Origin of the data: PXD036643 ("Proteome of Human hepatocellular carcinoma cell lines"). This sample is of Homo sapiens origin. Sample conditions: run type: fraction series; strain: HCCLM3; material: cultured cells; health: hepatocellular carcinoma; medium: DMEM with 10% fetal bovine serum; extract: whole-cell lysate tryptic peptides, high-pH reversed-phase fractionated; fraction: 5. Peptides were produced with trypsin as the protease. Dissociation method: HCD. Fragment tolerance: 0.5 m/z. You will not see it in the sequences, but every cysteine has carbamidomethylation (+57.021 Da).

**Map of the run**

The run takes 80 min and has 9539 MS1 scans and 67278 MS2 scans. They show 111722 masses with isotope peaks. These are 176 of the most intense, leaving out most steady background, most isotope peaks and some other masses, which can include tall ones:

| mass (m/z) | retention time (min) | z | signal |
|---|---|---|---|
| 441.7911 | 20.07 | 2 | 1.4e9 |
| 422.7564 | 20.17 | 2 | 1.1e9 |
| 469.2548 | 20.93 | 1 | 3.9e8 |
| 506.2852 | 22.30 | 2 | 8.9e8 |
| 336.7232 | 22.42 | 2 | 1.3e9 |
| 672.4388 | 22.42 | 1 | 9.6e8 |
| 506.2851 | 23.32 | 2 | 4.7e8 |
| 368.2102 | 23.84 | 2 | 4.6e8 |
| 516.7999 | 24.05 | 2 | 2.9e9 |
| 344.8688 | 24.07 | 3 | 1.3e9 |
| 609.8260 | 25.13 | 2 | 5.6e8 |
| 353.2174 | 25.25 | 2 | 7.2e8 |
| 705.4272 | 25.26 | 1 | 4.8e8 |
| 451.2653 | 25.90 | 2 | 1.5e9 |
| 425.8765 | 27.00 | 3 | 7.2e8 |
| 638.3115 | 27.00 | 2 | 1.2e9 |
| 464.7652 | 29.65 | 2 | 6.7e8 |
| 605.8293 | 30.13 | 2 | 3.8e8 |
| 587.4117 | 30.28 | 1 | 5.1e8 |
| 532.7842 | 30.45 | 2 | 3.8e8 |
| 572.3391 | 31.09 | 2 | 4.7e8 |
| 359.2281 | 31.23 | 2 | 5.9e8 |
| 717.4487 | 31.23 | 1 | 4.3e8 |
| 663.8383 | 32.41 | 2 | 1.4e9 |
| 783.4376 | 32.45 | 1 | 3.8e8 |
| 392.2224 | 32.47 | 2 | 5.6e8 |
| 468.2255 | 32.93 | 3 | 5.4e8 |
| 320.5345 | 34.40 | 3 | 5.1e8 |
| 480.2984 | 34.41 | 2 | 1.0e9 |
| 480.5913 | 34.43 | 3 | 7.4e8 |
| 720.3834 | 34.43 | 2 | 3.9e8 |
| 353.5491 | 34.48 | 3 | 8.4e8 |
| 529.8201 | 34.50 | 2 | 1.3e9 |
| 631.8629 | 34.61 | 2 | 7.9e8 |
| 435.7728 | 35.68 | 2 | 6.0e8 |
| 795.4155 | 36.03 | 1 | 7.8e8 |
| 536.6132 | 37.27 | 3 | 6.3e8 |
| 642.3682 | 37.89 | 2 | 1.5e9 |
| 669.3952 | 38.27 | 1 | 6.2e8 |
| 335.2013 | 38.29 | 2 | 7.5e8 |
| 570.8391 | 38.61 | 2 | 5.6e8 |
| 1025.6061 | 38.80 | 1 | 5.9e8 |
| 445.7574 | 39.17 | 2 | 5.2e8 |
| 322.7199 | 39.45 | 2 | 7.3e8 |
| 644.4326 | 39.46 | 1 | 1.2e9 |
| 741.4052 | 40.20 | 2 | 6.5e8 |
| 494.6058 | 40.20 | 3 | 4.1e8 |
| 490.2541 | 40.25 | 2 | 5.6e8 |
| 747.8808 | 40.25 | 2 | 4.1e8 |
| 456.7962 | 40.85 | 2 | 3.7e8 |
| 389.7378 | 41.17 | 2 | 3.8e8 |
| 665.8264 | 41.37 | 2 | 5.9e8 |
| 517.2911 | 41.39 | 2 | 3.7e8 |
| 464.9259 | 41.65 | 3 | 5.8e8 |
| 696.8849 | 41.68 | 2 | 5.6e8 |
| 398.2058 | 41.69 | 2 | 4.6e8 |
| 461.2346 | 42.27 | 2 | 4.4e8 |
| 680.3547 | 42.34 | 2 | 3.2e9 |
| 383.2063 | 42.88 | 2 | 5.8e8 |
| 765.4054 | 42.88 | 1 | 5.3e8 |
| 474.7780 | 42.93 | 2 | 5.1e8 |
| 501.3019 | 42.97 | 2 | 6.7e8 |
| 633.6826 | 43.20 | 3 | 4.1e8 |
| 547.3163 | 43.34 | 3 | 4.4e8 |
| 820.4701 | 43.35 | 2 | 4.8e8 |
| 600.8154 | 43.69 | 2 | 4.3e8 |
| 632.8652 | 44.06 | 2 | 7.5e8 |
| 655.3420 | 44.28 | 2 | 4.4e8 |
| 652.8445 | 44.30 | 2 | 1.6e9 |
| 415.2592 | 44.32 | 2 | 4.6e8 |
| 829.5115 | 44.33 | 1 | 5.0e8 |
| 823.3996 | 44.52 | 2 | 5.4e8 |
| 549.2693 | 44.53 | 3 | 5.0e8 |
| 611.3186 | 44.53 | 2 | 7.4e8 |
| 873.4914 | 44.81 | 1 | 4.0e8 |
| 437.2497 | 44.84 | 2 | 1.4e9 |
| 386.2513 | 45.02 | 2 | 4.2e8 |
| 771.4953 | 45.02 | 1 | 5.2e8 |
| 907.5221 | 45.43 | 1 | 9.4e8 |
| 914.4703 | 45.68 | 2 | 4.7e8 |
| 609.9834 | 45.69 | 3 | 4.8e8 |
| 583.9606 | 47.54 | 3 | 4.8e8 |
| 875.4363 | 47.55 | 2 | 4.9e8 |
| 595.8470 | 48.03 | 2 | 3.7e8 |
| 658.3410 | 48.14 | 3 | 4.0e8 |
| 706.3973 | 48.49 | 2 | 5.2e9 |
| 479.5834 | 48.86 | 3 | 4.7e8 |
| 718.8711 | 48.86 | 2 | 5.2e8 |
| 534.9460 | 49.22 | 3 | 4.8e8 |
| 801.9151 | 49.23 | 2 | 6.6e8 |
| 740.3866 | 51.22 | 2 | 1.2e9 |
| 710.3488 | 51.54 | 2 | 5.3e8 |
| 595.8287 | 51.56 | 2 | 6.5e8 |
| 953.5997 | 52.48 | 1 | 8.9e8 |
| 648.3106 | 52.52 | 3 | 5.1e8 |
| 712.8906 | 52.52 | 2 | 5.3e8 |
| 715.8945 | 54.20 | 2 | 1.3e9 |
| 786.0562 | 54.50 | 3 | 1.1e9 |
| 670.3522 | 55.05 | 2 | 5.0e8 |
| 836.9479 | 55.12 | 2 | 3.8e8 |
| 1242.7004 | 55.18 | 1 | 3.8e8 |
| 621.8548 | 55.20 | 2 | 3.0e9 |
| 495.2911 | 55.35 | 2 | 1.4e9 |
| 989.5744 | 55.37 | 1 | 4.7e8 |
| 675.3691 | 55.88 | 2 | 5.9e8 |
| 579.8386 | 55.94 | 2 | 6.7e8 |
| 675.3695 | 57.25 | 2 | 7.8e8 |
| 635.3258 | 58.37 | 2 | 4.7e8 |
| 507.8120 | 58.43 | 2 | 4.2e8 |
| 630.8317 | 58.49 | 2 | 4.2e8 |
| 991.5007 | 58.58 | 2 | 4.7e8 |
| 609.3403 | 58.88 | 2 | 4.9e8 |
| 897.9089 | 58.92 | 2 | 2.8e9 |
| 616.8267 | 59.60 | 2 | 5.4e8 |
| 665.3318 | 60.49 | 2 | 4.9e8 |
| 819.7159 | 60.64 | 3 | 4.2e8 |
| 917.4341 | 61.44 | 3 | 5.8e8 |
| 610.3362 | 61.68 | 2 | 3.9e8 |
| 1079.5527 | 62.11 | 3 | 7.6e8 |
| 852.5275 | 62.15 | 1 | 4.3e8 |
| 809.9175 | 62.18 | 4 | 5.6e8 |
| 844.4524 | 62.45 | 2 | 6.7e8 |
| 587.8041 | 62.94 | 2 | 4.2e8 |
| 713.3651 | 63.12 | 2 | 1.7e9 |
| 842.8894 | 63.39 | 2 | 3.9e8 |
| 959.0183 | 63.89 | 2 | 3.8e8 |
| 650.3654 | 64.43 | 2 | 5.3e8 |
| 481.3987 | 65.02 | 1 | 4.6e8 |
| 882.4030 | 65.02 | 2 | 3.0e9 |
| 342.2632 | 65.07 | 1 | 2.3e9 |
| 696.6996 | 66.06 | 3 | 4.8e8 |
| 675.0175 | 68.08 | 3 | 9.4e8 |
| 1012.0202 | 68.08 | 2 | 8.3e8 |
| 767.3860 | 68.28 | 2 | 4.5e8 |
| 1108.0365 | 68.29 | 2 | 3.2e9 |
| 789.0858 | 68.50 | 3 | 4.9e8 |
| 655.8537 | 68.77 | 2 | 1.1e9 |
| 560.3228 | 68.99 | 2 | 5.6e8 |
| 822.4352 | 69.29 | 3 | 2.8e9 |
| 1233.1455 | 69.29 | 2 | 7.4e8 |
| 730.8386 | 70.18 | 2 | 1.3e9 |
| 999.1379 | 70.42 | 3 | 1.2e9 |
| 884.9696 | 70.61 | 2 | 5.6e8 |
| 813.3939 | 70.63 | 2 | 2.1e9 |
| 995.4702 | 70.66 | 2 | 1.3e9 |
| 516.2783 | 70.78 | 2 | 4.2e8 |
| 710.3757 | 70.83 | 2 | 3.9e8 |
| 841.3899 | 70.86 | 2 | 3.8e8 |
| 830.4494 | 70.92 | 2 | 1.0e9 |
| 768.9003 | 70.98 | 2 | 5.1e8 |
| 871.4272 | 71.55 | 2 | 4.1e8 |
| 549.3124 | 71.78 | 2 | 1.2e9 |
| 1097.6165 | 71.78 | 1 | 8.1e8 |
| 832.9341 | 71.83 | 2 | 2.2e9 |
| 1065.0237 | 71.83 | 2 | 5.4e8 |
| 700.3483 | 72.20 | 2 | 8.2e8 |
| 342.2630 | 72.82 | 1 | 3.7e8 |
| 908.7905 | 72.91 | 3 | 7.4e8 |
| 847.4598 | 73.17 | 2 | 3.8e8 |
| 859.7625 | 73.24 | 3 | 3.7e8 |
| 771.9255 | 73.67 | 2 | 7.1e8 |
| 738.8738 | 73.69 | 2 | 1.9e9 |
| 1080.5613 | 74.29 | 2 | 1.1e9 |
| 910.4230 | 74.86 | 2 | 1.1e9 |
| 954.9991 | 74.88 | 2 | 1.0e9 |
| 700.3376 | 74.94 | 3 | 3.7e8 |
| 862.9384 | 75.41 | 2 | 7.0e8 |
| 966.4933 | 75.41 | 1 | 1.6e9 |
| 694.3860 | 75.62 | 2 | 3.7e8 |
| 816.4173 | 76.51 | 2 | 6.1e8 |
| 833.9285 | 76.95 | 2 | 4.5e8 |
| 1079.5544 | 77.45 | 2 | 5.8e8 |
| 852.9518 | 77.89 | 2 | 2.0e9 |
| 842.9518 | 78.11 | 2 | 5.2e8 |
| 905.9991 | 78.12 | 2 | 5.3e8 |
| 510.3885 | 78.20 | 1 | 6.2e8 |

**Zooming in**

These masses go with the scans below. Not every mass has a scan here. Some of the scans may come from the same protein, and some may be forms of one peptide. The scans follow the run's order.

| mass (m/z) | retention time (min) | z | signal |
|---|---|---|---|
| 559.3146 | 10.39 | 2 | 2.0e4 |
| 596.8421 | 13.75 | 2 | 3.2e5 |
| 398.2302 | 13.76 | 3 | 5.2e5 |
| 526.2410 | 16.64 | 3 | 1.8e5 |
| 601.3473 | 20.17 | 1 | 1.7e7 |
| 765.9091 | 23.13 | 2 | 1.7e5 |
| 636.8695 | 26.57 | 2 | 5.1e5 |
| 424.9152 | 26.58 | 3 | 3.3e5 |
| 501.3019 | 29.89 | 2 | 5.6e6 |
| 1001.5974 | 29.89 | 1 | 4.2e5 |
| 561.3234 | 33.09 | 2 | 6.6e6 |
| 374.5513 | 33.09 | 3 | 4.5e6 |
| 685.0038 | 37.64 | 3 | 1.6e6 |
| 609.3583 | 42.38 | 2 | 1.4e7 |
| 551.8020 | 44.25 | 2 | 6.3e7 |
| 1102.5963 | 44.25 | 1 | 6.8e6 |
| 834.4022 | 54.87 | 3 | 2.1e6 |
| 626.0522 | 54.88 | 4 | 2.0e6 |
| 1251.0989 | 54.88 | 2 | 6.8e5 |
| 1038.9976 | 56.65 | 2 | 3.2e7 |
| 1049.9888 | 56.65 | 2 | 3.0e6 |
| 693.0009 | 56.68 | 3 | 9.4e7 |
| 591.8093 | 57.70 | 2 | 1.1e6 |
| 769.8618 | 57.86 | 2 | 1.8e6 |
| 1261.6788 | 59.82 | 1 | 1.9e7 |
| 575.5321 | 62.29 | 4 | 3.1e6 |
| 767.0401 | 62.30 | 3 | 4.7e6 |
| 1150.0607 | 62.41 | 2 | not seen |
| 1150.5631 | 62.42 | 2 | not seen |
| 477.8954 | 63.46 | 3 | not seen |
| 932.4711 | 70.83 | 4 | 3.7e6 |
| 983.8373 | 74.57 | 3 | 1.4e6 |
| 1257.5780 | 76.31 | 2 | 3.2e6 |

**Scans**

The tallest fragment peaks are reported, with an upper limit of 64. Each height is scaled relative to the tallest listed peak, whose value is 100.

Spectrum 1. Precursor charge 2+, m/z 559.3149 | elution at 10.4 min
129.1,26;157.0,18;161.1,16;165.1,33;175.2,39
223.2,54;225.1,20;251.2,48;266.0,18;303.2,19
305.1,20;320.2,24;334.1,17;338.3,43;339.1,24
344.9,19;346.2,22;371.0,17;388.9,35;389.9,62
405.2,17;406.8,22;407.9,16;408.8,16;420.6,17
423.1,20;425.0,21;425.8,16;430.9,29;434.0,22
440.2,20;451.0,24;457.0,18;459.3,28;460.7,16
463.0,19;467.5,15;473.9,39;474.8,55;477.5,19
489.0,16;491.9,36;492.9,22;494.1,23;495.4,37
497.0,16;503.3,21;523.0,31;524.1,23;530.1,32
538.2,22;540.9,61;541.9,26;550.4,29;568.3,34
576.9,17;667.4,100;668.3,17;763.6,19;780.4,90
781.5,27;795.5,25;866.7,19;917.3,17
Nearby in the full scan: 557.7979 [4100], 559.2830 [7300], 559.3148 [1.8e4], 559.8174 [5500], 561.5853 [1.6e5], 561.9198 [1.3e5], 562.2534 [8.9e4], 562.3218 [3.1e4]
Best hit: ISHLVQHQR [very high]
Marked peaks: y1 +R = 175.2, y2 +Q = 303.2, y3 +H = 440.2, y4 +Q = 568.3, y5 +V = 667.4, y6 +L = 780.4, y7(2+) +H = 459.3, b3 +ISH = 338.3, b3-18 = 320.2, y5 13C = 668.3, y6 13C = 781.5

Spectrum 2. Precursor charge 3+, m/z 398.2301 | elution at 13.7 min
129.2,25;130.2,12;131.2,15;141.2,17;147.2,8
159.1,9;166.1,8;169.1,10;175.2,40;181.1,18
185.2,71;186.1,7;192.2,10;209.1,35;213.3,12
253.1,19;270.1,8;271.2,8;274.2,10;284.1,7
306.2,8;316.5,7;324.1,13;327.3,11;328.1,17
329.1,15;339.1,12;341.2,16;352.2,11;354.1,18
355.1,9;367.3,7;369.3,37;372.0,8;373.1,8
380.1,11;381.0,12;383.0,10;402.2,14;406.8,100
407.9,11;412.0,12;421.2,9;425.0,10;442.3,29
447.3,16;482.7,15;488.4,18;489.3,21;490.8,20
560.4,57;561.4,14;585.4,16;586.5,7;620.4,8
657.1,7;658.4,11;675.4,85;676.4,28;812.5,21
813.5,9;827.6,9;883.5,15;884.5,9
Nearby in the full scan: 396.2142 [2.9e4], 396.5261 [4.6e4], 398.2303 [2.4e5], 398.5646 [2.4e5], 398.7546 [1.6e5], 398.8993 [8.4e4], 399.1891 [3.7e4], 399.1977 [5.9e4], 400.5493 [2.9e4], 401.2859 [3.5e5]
Best hit: VLPAHDASKVR [very high]
Marked peaks: y1 +R = 175.2, y2 +V = 274.2, y3 +K = 402.2, y4 +S = 489.3, y5 +A = 560.4, y6 +D = 675.4, y7 +H = 812.5, y7(2+) = 406.8, y8 +A = 883.5, y8(2+) = 442.3, y9(2+) +P = 490.8, b2 +VL = 213.3, y6-17 = 658.4, a2 = 185.2, y5 13C = 561.4, y6 13C = 676.4, y7 13C = 813.5, y8 13C = 884.5

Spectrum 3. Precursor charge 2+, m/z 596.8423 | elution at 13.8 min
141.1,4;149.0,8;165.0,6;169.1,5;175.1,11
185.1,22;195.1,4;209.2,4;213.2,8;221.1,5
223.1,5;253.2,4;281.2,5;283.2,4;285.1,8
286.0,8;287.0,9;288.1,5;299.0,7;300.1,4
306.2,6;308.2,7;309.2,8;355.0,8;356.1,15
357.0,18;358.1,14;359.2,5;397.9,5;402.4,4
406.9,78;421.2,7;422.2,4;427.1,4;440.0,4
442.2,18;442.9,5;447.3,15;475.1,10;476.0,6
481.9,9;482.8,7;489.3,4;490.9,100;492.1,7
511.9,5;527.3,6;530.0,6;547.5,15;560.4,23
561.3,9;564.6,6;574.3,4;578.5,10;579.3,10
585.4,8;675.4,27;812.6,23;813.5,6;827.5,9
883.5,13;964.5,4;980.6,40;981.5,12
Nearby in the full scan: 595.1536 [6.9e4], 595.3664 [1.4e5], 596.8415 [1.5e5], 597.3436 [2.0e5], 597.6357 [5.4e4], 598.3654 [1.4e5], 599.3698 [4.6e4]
The same neutral mass as scan 2, in a different charge state and at about the same time. Shared peaks include that scan's y4, y5, y6, y7, y7(2+), y8, y8(2+) and y9(2+).
Best hit: VLPAHDASKVR [very high]
Marked peaks: y1 +R = 175.1, y3 +KV = 402.4, y4 +S = 489.3, y5 +A = 560.4, y6 +D = 675.4, y7 +H = 812.6, y7(2+) = 406.9, y8 +A = 883.5, y8(2+) = 442.2, y9 +P = 980.6, y9(2+) = 490.9, y10(2+) +L = 547.5, b2 +VL = 213.2, y9-18(2+) = 481.9, a2 = 185.1, y5 13C = 561.3, y7 13C = 813.5, y9 13C = 981.5

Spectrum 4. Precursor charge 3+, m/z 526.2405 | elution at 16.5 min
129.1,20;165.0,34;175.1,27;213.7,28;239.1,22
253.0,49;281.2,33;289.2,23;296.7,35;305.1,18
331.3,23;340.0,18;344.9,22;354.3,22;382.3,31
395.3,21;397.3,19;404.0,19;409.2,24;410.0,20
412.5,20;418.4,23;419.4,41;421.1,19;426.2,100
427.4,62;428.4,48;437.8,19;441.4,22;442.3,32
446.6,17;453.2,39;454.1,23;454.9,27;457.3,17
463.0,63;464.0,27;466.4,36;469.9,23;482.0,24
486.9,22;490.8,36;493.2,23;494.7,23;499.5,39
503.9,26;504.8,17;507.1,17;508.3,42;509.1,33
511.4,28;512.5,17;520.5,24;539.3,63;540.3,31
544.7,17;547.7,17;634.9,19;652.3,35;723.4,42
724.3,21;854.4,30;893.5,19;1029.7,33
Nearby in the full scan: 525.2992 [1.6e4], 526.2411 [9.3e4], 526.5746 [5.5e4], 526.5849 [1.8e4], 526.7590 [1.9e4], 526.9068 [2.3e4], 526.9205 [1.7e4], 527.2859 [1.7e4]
Best hit: unknown

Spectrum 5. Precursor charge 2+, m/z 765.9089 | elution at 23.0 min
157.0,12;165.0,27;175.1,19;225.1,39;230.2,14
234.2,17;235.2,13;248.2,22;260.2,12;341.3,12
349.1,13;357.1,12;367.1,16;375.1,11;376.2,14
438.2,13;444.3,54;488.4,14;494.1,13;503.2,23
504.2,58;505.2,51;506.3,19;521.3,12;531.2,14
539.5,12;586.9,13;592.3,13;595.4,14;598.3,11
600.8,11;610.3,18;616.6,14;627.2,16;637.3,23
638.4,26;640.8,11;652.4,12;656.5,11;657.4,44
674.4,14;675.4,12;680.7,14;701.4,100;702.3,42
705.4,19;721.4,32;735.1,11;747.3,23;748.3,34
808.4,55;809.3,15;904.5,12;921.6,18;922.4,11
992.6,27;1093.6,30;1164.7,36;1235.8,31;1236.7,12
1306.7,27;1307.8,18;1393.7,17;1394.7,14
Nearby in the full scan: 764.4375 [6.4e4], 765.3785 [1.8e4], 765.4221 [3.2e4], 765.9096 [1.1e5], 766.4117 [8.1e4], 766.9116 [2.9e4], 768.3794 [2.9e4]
Best hit: HSAAATALPLSHGAAR [very high]
Marked peaks: y1 +R = 175.1, y6 = 598.3, y8 +PL = 808.4, y9 +L = 921.6, y10 +A = 992.6, y11 +T = 1093.6, y12 +A = 1164.7, y13 +A = 1235.8, y14 +A = 1306.7, y15 +S = 1393.7, b2 +HS = 225.1, b4 +AA = 367.1, b5 +A = 438.2, b7 +TA = 610.3, y9-17 = 904.5, b4-18 = 349.1, b6-18 = 521.3, b7-18 = 592.3, b8-18 = 705.4, y8 13C = 809.3, y9 13C = 922.4, y13 13C = 1236.7, y14 13C = 1307.8, y15 13C = 1394.7

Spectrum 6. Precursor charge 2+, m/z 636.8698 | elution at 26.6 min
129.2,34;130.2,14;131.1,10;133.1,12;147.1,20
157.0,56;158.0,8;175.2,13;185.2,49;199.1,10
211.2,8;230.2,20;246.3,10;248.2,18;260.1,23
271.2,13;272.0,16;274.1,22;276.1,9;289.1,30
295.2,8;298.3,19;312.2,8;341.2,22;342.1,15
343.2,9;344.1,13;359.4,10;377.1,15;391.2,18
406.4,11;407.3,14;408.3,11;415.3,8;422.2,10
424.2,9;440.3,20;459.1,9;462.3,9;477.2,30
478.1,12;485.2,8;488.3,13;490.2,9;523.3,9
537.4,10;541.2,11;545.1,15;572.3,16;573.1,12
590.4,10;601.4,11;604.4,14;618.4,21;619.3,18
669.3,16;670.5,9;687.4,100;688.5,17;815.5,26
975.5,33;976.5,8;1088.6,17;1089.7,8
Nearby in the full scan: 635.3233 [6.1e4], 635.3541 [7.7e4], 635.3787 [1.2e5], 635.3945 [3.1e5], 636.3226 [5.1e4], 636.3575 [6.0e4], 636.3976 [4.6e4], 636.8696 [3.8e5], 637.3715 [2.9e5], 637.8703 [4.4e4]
Best hit: ALLCKPITQTK [very high]
Marked peaks: y1 +K = 147.1, y2 +T = 248.2, y4 +TQ = 477.2, y5 +I = 590.4, y6 +P = 687.4, y7 +K = 815.5, y8 +C = 975.5, y8(2+) = 488.3, y9 +L = 1088.6, y10(2+) +L = 601.4, b2 +AL = 185.2, b3 +L = 298.3, y1-18 = 129.2, y2-18 = 230.2, b4-18 = 440.3, a2 = 157.0, y4 13C = 478.1, y6 13C = 688.5, y8 13C = 976.5, y9 13C = 1089.7

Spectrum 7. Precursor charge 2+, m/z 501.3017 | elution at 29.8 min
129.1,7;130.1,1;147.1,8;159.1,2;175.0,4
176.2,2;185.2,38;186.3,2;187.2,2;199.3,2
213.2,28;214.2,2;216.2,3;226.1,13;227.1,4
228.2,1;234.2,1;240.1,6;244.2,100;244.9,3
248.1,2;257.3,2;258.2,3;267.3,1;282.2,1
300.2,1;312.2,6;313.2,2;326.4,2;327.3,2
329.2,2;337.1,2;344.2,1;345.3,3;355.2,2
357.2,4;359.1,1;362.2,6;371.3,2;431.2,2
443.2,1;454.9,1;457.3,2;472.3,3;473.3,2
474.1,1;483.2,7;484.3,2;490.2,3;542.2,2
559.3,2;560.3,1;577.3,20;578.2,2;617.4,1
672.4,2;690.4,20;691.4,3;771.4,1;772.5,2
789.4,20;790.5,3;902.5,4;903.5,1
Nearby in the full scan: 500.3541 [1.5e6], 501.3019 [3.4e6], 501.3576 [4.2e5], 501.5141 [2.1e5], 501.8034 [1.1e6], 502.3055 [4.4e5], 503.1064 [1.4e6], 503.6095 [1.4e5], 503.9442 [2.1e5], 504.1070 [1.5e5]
Best hit: VLVLSQNTK [very high]
Marked peaks: y1 +K = 147.1, y2 +T = 248.1, y3 +N = 362.2, y4 +Q = 490.2, y5 +S = 577.3, y6 +L = 690.4, y7 +V = 789.4, y8 +L = 902.5, b2 +VL = 213.2, b3 +V = 312.2, y1-18 = 129.1, y4-18 = 472.3, y5-18 = 559.3, y7-17 = 772.5, a2 = 185.2, y5 13C = 578.2, y6 13C = 691.4, y7 13C = 790.5, y8 13C = 903.5

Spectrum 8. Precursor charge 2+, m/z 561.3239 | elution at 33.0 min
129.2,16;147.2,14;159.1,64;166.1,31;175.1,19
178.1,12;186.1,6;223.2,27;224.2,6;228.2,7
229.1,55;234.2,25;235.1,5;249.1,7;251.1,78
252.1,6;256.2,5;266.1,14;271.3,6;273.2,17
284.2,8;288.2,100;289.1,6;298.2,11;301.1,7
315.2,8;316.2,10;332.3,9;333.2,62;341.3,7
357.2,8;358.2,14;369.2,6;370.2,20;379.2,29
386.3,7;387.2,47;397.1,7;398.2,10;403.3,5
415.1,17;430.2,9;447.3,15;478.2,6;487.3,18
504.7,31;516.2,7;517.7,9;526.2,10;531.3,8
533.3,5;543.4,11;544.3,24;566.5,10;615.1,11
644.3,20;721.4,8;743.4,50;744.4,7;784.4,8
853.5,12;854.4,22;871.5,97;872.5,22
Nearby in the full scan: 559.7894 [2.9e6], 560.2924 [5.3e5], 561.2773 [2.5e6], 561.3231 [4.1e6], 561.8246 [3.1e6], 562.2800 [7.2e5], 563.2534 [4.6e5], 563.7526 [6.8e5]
Best hit: LHQVLQDLR [very high]
Marked peaks: y1 +R = 175.1, y2 +L = 288.2, y3 +D = 403.3, y4 +Q = 531.3, y4(2+) = 266.1, y5 +L = 644.3, y6 +V = 743.4, y7 +Q = 871.5, y8(2+) +H = 504.7, b2 +LH = 251.1, b3 +Q = 379.2, b4 +V = 478.2, y2-17 = 271.3, y3-17 = 386.3, y7-18 = 853.5, y7-17 = 854.4, a2 = 223.2, y6 13C = 744.4, y7 13C = 872.5

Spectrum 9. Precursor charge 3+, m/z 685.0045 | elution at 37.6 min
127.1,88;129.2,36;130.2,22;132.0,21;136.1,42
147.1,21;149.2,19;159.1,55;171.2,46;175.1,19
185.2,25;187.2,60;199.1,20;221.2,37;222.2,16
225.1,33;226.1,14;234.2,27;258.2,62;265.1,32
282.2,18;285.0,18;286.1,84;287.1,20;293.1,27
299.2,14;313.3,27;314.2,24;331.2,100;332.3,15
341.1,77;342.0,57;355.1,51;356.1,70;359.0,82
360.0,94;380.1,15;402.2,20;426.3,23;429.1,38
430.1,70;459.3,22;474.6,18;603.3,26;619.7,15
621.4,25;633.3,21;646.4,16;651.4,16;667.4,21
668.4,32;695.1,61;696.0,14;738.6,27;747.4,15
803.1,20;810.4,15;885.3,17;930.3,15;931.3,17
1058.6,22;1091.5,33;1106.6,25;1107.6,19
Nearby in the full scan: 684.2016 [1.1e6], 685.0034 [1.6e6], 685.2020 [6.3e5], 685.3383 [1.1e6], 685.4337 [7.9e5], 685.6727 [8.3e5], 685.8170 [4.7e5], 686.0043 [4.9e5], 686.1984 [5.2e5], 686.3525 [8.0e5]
Best hit: VWYESPSLGSHSTYKPSK [very high]
Marked peaks: y1 +K = 147.1, y2 +S = 234.2, y3 +P = 331.2, y4 +K = 459.3, y7 +STY = 810.4, y10 +GSH = 1091.5, y11(2+) +L = 603.3, y12(2+) +S = 646.4, y13(2+) +P = 695.1, y14(2+) +S = 738.6, y15(2+) +E = 803.1, b2 +VW = 286.1, b10 = 1106.6, y1-18 = 129.2, a2 = 258.2, immonium Y = 136.1, immonium W = 159.1, b10 13C = 1107.6

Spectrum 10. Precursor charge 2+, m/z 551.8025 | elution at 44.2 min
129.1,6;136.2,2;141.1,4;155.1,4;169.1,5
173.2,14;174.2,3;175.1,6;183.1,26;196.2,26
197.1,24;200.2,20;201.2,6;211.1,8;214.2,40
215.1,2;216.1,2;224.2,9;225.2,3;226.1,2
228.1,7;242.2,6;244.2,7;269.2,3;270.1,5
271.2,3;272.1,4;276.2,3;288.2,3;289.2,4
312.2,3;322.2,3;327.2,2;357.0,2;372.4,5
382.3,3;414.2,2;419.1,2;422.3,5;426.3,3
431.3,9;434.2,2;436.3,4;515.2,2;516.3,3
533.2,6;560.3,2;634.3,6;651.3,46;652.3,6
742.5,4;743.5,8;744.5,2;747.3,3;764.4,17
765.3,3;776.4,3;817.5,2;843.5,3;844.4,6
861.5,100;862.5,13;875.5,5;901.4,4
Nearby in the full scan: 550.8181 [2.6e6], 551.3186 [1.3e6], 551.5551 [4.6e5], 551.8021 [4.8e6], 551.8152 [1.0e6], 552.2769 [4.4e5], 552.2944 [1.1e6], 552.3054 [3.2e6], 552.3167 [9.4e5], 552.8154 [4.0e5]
Best hit: QLPITNFNR [very high]
Marked peaks: y1 +R = 175.1, y2 +N = 289.2, y3 +F = 436.3, y5 +TN = 651.3, y6 +I = 764.4, y7 +P = 861.5, y7(2+) = 431.3, b2 +QL = 242.2, y2-17 = 272.1, y4-17 = 533.2, y5-17 = 634.3, y7-18 = 843.5, y7-17 = 844.4, b2-18 = 224.2, b3-17 = 322.2, b4-18 = 434.2, a2 = 214.2, y5 13C = 652.3, y6 13C = 765.3, y7 13C = 862.5

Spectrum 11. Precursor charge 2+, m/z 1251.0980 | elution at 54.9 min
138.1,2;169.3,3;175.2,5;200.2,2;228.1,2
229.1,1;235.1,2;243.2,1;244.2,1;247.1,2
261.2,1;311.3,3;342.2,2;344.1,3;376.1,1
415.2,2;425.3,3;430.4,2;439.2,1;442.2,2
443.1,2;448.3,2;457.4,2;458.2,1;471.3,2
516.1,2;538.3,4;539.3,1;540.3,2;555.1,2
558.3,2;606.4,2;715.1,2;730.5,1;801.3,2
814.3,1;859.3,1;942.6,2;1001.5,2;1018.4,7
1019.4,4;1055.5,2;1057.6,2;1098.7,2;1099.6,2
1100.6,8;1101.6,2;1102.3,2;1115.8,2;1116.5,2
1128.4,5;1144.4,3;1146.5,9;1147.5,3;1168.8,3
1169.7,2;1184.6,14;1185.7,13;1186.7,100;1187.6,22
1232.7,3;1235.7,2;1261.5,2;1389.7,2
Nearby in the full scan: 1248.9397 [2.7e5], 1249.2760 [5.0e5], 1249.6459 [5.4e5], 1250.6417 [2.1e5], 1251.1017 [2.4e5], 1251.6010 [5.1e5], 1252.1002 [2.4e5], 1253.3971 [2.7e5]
Best hit: MDPVNNINVDKDKPYLYCFR [very high]
Marked peaks: y1 +R = 175.2, y7 = 1018.4, y8 +K = 1146.5, y9 +D = 1261.5, y10 +K = 1389.7, b2 +MD = 247.1, b3 +P = 344.1, b4-18 = 425.3, y7 13C = 1019.4, y8 13C = 1147.5

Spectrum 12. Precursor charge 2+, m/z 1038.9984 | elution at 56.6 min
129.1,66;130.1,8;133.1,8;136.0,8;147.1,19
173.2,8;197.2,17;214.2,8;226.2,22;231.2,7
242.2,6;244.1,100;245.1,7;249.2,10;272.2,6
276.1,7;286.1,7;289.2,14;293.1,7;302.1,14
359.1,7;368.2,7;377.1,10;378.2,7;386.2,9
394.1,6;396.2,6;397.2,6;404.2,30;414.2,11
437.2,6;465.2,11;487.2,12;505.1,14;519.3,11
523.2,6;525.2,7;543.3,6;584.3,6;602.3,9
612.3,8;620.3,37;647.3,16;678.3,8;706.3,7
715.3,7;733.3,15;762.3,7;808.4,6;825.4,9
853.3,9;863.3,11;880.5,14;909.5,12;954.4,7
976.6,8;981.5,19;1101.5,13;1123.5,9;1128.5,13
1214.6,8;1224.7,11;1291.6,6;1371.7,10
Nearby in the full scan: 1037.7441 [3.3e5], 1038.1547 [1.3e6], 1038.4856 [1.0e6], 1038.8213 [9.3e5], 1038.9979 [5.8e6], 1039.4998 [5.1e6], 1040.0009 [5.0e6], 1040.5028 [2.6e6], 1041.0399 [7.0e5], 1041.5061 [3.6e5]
Best hit: KIGDEYFTFITDCKDPK [very high]
Marked peaks: y1 +K = 147.1, y2 +P = 244.1, y3 +D = 359.1, y4 +K = 487.2, y5 +C = 647.3, y6 +D = 762.3, y7 +T = 863.3, y8 +I = 976.6, y9 +F = 1123.5, y10 +T = 1224.7, y11 +F = 1371.7, b2 +KI = 242.2, b4 +GD = 414.2, b5 +E = 543.3, b6 +Y = 706.3, b7 +F = 853.3, b8 +T = 954.4, b9 +F = 1101.5, b10 +I = 1214.6, y1-18 = 129.1, y2-18 = 226.2, b4-18 = 396.2, b4-17 = 397.2, b5-18 = 525.2, a2 = 214.2, a4 = 386.2, a6 = 678.3, a7 = 825.4, immonium Y = 136.0

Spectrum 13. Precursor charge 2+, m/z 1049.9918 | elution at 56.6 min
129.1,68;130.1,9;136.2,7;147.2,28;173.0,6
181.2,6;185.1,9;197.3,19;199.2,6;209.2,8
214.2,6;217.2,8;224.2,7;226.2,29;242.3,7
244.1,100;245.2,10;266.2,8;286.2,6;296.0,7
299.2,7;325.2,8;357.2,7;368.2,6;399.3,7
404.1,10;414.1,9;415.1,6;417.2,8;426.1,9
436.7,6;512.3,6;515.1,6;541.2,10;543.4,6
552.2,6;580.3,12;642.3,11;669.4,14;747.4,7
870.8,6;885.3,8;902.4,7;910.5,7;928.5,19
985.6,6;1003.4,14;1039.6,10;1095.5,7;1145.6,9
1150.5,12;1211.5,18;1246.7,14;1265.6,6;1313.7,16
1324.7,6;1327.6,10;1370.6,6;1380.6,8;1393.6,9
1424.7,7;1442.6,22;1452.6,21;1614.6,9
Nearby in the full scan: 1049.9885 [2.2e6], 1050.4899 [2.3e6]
Against scan 12, the neutral mass is about 21.99 Da heavier. Shared peaks include scan 12's b2, b4, b5, y1 and y2. Shifted by that mass: scan 12's y7 to 885.3, y9 to 1145.6, y10 to 1246.7, y11 to 1393.6.
Best hit: KIGDEYFTFITDCKDPK with a sodium ion in place of a proton (+21.982 Da) (unlocalised) [high]
Marked peaks: y1 +K = 147.2, y2 +P = 244.1, y7 = 885.3, y9 +FI = 1145.6, y10 +T = 1246.7, y11 +F = 1393.6, b2 +KI = 242.3, b3 +G = 299.2, b4 +D = 414.1, b5 +E = 543.4, b12 = 1452.6, b15(2+) +CKD = 928.5, y1-18 = 129.1, y2-18 = 226.2, b2-18 = 224.2, a2 = 214.2, a12 = 1424.7, immonium Y = 136.2

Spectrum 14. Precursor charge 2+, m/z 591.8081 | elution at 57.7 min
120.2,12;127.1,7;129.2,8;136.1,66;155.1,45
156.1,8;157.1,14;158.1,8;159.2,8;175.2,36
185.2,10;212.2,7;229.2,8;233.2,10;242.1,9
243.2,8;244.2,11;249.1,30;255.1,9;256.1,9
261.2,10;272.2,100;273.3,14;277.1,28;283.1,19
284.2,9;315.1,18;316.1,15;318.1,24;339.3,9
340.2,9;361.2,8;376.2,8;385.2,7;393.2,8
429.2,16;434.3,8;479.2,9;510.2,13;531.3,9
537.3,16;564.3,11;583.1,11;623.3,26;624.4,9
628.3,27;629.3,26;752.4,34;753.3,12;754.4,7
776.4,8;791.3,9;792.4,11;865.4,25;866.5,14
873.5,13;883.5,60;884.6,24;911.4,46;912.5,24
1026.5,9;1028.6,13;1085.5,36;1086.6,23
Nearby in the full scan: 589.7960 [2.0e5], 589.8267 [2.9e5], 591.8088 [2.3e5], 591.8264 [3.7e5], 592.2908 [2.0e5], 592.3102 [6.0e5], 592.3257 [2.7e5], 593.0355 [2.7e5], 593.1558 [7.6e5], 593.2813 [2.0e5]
Best hit: PGYLEISTFR [very high]
Marked peaks: y1 +R = 175.2, y4 +STF = 510.2, y5 +I = 623.3, y6 +E = 752.4, y7 +L = 865.4, y8 +Y = 1028.6, y9 +G = 1085.5, b2 +PG = 155.1, b3 +Y = 318.1, y1-18 = 157.1, a2 = 127.1, parent-18(2+) = 583.1, immonium F = 120.2, immonium Y = 136.1, y5 13C = 624.4, y6 13C = 753.3, y7 13C = 866.5, y9 13C = 1086.6

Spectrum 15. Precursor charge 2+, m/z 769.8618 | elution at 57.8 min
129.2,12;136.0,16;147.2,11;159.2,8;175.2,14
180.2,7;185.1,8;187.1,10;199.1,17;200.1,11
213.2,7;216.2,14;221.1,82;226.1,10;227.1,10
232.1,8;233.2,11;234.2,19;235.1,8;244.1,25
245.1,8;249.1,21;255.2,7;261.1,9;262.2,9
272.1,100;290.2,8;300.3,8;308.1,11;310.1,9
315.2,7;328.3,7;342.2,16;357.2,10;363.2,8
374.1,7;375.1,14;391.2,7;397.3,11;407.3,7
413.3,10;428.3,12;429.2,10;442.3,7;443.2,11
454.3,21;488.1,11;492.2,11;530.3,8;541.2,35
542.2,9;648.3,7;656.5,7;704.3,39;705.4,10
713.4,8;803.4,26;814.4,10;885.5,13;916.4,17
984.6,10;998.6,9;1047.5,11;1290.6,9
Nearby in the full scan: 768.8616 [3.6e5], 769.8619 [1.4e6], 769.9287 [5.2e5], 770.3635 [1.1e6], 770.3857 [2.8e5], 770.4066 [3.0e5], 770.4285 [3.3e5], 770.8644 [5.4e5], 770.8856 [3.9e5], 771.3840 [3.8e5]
Best hit: TFNEMLVYSGYSK [very high]
Marked peaks: y1 +K = 147.2, y2 +S = 234.2, y3 +Y = 397.3, y4 +G = 454.3, y5 +S = 541.2, y6 +Y = 704.3, y7 +V = 803.4, y8 +L = 916.4, y9 +M = 1047.5, y11 +NE = 1290.6, b2 +TF = 249.1, b3 +N = 363.2, b4 +E = 492.2, b8 = 998.6, y1-18 = 129.2, y2-18 = 216.2, b2-17 = 232.1, a2 = 221.1, immonium Y = 136.0, y5 13C = 542.2, y6 13C = 705.4

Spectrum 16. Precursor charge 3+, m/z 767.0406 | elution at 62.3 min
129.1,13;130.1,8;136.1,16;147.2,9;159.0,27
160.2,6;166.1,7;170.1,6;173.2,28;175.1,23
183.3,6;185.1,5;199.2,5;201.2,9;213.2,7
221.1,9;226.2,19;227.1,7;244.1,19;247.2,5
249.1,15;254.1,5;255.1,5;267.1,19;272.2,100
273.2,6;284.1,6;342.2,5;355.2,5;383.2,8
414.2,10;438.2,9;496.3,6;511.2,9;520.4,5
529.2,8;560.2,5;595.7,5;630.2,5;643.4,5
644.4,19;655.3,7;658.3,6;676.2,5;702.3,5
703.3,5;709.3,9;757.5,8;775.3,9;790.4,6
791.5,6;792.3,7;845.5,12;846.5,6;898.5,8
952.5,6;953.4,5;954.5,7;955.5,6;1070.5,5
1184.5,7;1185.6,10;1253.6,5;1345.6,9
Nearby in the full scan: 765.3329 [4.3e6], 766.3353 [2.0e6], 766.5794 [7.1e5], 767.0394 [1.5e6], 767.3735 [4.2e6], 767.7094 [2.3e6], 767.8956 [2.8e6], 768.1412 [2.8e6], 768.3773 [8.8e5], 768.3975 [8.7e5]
Best hit: EHFDFVLTSEAAGWPKPDPR [very high]
Marked peaks: y1 +R = 175.1, y2 +P = 272.2, y6 = 709.3, y6(2+) = 355.2, y8 +GW = 952.5, b2 +EH = 267.1, b3 +F = 414.2, b4 +D = 529.2, b5 +F = 676.2, b6 +V = 775.3, y2-18 = 254.1, b2-18 = 249.1, b4-18 = 511.2, b5-18 = 658.3, immonium W = 159.0

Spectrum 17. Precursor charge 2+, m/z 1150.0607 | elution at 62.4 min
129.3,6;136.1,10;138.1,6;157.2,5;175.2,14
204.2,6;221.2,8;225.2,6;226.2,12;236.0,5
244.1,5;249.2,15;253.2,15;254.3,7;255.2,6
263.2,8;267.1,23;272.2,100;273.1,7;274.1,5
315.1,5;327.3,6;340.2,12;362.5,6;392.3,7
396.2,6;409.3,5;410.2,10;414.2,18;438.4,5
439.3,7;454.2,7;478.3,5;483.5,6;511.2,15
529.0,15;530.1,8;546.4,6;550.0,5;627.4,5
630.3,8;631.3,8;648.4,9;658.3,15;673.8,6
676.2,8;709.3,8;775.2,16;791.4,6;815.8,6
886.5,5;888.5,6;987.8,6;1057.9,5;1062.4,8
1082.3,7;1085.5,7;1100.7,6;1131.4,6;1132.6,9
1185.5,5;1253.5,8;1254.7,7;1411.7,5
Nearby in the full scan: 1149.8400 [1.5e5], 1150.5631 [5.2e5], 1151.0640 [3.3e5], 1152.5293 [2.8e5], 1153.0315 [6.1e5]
Same neutral mass as scan 16, at another charge and at about the same time. The peaks in common include that scan's b2, b3, b4, b5, b6, y1, y2 and y6.
Best hit: EHFDFVLTSEAAGWPKPDPR [very high]
Marked peaks: y1 +R = 175.2, y2 +P = 272.2, y6 = 709.3, y13 = 1411.7, y19(2+) = 1085.5, b2 +EH = 267.1, b3 +F = 414.2, b4 +D = 529.0, b5 +F = 676.2, b6 +V = 775.2, b7 +L = 888.5, b2-18 = 249.2, b3-18 = 396.2, b4-18 = 511.2, b5-18 = 658.3

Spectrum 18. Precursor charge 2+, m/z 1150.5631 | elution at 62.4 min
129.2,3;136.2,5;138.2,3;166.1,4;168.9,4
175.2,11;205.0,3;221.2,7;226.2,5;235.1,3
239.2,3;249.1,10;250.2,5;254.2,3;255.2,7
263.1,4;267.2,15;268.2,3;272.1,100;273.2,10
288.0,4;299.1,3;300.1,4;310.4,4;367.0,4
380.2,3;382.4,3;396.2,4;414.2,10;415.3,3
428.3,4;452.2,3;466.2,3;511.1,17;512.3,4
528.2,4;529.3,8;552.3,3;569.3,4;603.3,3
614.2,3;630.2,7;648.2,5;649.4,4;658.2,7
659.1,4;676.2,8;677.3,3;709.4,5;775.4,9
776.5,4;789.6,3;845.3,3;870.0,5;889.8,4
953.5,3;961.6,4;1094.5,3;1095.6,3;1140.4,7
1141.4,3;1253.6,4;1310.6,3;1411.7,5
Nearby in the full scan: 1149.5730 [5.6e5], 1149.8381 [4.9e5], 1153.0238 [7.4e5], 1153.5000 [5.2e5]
Best hit: EHFDFVLTSEAAGWPKPDPR at M+1 [very high]
Marked peaks: y1 +R = 175.2, y2 +P = 272.1, y6 = 709.4, y10 = 1094.5, y12 +SE = 1310.6, y13 +T = 1411.7, b2 +EH = 267.2, b3 +F = 414.2, b4 +D = 529.3, b5 +F = 676.2, b6 +V = 775.4, y2-18 = 254.2, y2-17 = 255.2, y4-18 = 466.2, b2-18 = 249.1, b3-18 = 396.2, b4-18 = 511.1, b5-18 = 658.2, a2 = 239.2, a5 = 648.2, b3 13C = 415.3, b4-18 13C = 512.3, b5-18 13C = 659.1, b5 13C = 677.3, b6 13C = 776.5

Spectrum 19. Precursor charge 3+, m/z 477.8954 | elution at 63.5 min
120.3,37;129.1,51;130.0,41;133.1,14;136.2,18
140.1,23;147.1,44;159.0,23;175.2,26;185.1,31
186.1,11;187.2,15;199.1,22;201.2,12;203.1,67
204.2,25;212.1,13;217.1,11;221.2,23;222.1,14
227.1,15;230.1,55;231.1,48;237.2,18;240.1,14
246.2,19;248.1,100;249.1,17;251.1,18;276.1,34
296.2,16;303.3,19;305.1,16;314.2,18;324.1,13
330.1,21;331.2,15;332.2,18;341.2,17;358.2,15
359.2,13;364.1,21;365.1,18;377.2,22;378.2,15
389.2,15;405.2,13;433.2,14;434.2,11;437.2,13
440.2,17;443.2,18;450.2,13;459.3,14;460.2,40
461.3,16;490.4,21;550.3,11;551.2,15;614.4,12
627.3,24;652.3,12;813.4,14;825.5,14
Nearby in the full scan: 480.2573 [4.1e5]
Best hit: TECDLWHLMVK [very high]
Marked peaks: y1 +K = 147.1, y2 +V = 246.2, y3 +M = 377.2, y4 +L = 490.4, y5 +H = 627.3, y5(2+) = 314.2, y6 +W = 813.4, y1-18 = 129.1, a2 = 203.1, immonium W = 159.0

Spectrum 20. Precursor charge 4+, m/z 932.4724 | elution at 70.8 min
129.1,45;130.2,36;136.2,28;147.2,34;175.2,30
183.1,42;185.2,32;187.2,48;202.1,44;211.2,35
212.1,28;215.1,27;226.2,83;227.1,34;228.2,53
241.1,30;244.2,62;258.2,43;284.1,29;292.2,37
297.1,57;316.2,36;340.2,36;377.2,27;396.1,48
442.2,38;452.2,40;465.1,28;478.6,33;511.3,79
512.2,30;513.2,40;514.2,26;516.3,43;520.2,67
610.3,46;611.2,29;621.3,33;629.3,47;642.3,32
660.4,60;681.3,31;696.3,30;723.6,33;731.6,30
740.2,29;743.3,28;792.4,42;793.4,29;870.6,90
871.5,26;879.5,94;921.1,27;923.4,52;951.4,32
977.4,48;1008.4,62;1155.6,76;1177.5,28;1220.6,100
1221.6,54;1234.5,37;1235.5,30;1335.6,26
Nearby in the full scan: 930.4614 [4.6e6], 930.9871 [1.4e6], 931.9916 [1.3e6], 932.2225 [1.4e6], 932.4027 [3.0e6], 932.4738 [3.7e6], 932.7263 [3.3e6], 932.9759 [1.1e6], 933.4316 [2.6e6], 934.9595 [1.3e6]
Best hit: INPSAGEAFPQAVDVLLYTPGHLDPAEKVEDAHPK at M+1 [high]
Marked peaks: y1 +K = 147.2, y2 +P = 244.2, y4 +AH = 452.2, y5(2+) +D = 284.1, y6 +E = 696.3, y8 +KV = 923.4, y11 +PAE = 1220.6, y12 +D = 1335.6, y17(2+) = 921.1, b2 +IN = 228.2, b8 = 740.2, y1-18 = 129.1, y2-18 = 226.2, b5-18 = 465.1, a3 = 297.1, immonium Y = 136.2, y11 13C = 1221.6

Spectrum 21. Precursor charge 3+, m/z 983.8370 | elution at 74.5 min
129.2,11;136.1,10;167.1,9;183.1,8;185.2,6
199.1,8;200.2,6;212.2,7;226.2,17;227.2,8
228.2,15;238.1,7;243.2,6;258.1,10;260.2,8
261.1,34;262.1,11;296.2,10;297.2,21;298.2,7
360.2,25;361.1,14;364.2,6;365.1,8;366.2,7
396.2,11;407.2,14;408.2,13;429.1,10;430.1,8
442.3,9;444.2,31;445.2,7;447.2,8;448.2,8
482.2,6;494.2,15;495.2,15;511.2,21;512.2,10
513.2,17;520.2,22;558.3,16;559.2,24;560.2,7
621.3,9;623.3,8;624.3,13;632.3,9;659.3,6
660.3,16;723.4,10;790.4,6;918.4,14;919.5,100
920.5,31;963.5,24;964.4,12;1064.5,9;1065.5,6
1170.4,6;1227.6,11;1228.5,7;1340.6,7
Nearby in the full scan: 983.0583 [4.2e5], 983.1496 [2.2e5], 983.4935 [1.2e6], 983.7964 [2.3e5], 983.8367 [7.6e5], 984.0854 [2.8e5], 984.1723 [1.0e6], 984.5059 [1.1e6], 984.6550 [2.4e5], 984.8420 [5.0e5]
Best hit: INPSAGEAFPQAVDVLLYTPGHLDPAEK [high]
Marked peaks: y4 = 444.2, y5 +D = 559.2, y9 = 963.5, y9(2+) = 482.2, y10 +T = 1064.5, y11 +Y = 1227.6, y12 +L = 1340.6, y17(2+) = 919.5, b2 +IN = 228.2, y2-18 = 258.1, b8-17 = 723.4, a3 = 297.2, immonium Y = 136.1, y4 13C = 445.2, y5 13C = 560.2, y9 13C = 964.4, y10 13C = 1065.5, y11 13C = 1228.5

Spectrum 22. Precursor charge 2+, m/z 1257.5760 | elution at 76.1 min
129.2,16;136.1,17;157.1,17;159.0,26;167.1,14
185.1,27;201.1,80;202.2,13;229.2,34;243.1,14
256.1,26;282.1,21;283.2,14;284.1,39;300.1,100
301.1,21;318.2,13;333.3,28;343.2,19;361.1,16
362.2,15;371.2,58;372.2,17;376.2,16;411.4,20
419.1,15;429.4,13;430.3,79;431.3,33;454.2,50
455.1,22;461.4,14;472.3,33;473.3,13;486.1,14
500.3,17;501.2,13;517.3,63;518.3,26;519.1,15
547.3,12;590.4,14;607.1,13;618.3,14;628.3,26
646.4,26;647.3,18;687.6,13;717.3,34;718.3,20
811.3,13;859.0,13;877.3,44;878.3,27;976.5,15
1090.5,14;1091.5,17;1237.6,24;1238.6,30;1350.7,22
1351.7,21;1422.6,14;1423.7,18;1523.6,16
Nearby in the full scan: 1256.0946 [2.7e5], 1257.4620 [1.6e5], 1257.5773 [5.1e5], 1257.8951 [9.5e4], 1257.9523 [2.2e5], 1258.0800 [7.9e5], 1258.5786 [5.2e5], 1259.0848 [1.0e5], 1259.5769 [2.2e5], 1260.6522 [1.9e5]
Best hit: DLEPSDATYTALFNVCAESPWK [very high]
Marked peaks: y2 +WK = 333.3, y3 +P = 430.3, y4 +S = 517.3, y5 +E = 646.4, y6 +A = 717.3, y7 +C = 877.3, y8 +V = 976.5, y9 +N = 1090.5, y10 +F = 1237.6, y11 +L = 1350.7, b2 +DL = 229.2, y1-18 = 129.2, y4-17 = 500.3, y5-18 = 628.3, b8-18 = 811.3, a2 = 201.1, immonium Y = 136.1, immonium W = 159.0, y4 13C = 518.3, y6 13C = 718.3, y7 13C = 878.3, y11 13C = 1351.7

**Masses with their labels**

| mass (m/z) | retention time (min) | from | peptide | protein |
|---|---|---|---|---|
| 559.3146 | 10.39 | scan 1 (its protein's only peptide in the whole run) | ISHLVQHQR | ZNF436 (rests on one peptide) |
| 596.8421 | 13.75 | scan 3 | VLPAHDASKVR | FLNC |
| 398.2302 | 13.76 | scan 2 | VLPAHDASKVR | FLNC |
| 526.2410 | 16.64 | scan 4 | unassigned | - |
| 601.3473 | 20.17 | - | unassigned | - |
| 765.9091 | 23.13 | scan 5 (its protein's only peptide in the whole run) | HSAAATALPLSHGAAR | GIGYF1 (rests on one peptide) |
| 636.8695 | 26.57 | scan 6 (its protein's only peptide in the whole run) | ALLCKPITQTK | ZMYM4 (rests on one peptide) |
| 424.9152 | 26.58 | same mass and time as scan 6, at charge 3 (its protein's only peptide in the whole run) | ALLCKPITQTK | ZMYM4 (rests on one peptide) |
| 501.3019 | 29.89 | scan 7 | VLVLSQNTK | CCT3 |
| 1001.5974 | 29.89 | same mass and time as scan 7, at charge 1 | VLVLSQNTK | CCT3 |
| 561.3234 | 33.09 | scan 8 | LHQVLQDLR | DIAPH1 |
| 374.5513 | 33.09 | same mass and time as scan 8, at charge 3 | LHQVLQDLR | DIAPH1 |
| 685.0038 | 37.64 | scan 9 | VWYESPSLGSHSTYKPSK | RBFA |
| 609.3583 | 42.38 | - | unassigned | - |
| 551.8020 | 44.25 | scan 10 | QLPITNFNR | FLNC |
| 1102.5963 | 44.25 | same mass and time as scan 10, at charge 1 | QLPITNFNR | FLNC |
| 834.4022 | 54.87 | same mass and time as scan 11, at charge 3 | MDPVNNINVDKDKPYLYCFR | LRBA |
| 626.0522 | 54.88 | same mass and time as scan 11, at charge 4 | MDPVNNINVDKDKPYLYCFR | LRBA |
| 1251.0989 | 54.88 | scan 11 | MDPVNNINVDKDKPYLYCFR | LRBA |
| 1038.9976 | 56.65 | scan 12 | KIGDEYFTFITDCKDPK | CCT3 |
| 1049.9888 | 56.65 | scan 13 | KIGDEYFTFITDCKDPK and a sodium ion in place of a proton (+21.982 Da), position not fixed by the fragments | CCT3 |
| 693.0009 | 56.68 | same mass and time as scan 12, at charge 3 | KIGDEYFTFITDCKDPK | CCT3 |
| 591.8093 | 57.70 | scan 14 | PGYLEISTFR | DENND3 |
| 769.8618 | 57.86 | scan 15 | TFNEMLVYSGYSK | PIK3C2A |
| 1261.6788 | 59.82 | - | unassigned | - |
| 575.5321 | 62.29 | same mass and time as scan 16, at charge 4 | EHFDFVLTSEAAGWPKPDPR | HDHD3 |
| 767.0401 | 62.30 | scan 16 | EHFDFVLTSEAAGWPKPDPR | HDHD3 |
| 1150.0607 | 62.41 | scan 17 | EHFDFVLTSEAAGWPKPDPR | HDHD3 |
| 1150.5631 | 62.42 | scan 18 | EHFDFVLTSEAAGWPKPDPR at M+1 | HDHD3 |
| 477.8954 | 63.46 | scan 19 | TECDLWHLMVK | DENND3 |
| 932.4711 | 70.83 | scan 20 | INPSAGEAFPQAVDVLLYTPGHLDPAEKVEDAHPK at M+1 | DENND3 |
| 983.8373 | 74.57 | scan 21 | INPSAGEAFPQAVDVLLYTPGHLDPAEK | DENND3 |
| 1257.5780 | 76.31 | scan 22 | DLEPSDATYTALFNVCAESPWK | PTCD1 |

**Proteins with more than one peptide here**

- Scans 2, 3 and 10: 2 peptides of Filamin-C (FLNC, Q14315). These scans cover residues 175-183 and 1533-1543 of its 2725 residues.
- Scans 7, 12 and 13: 2 peptides of T-complex protein 1 subunit gamma (CCT3, P49368). These scans cover residues 7-15 and 354-370 of its 545 residues.
- Scans 14, 19, 20 and 21: 4 peptides of DENN domain-containing protein 3 (DENND3, A2RUS2). These scans cover residues 753-762, 799-809 and 882-916 of its 1198 residues.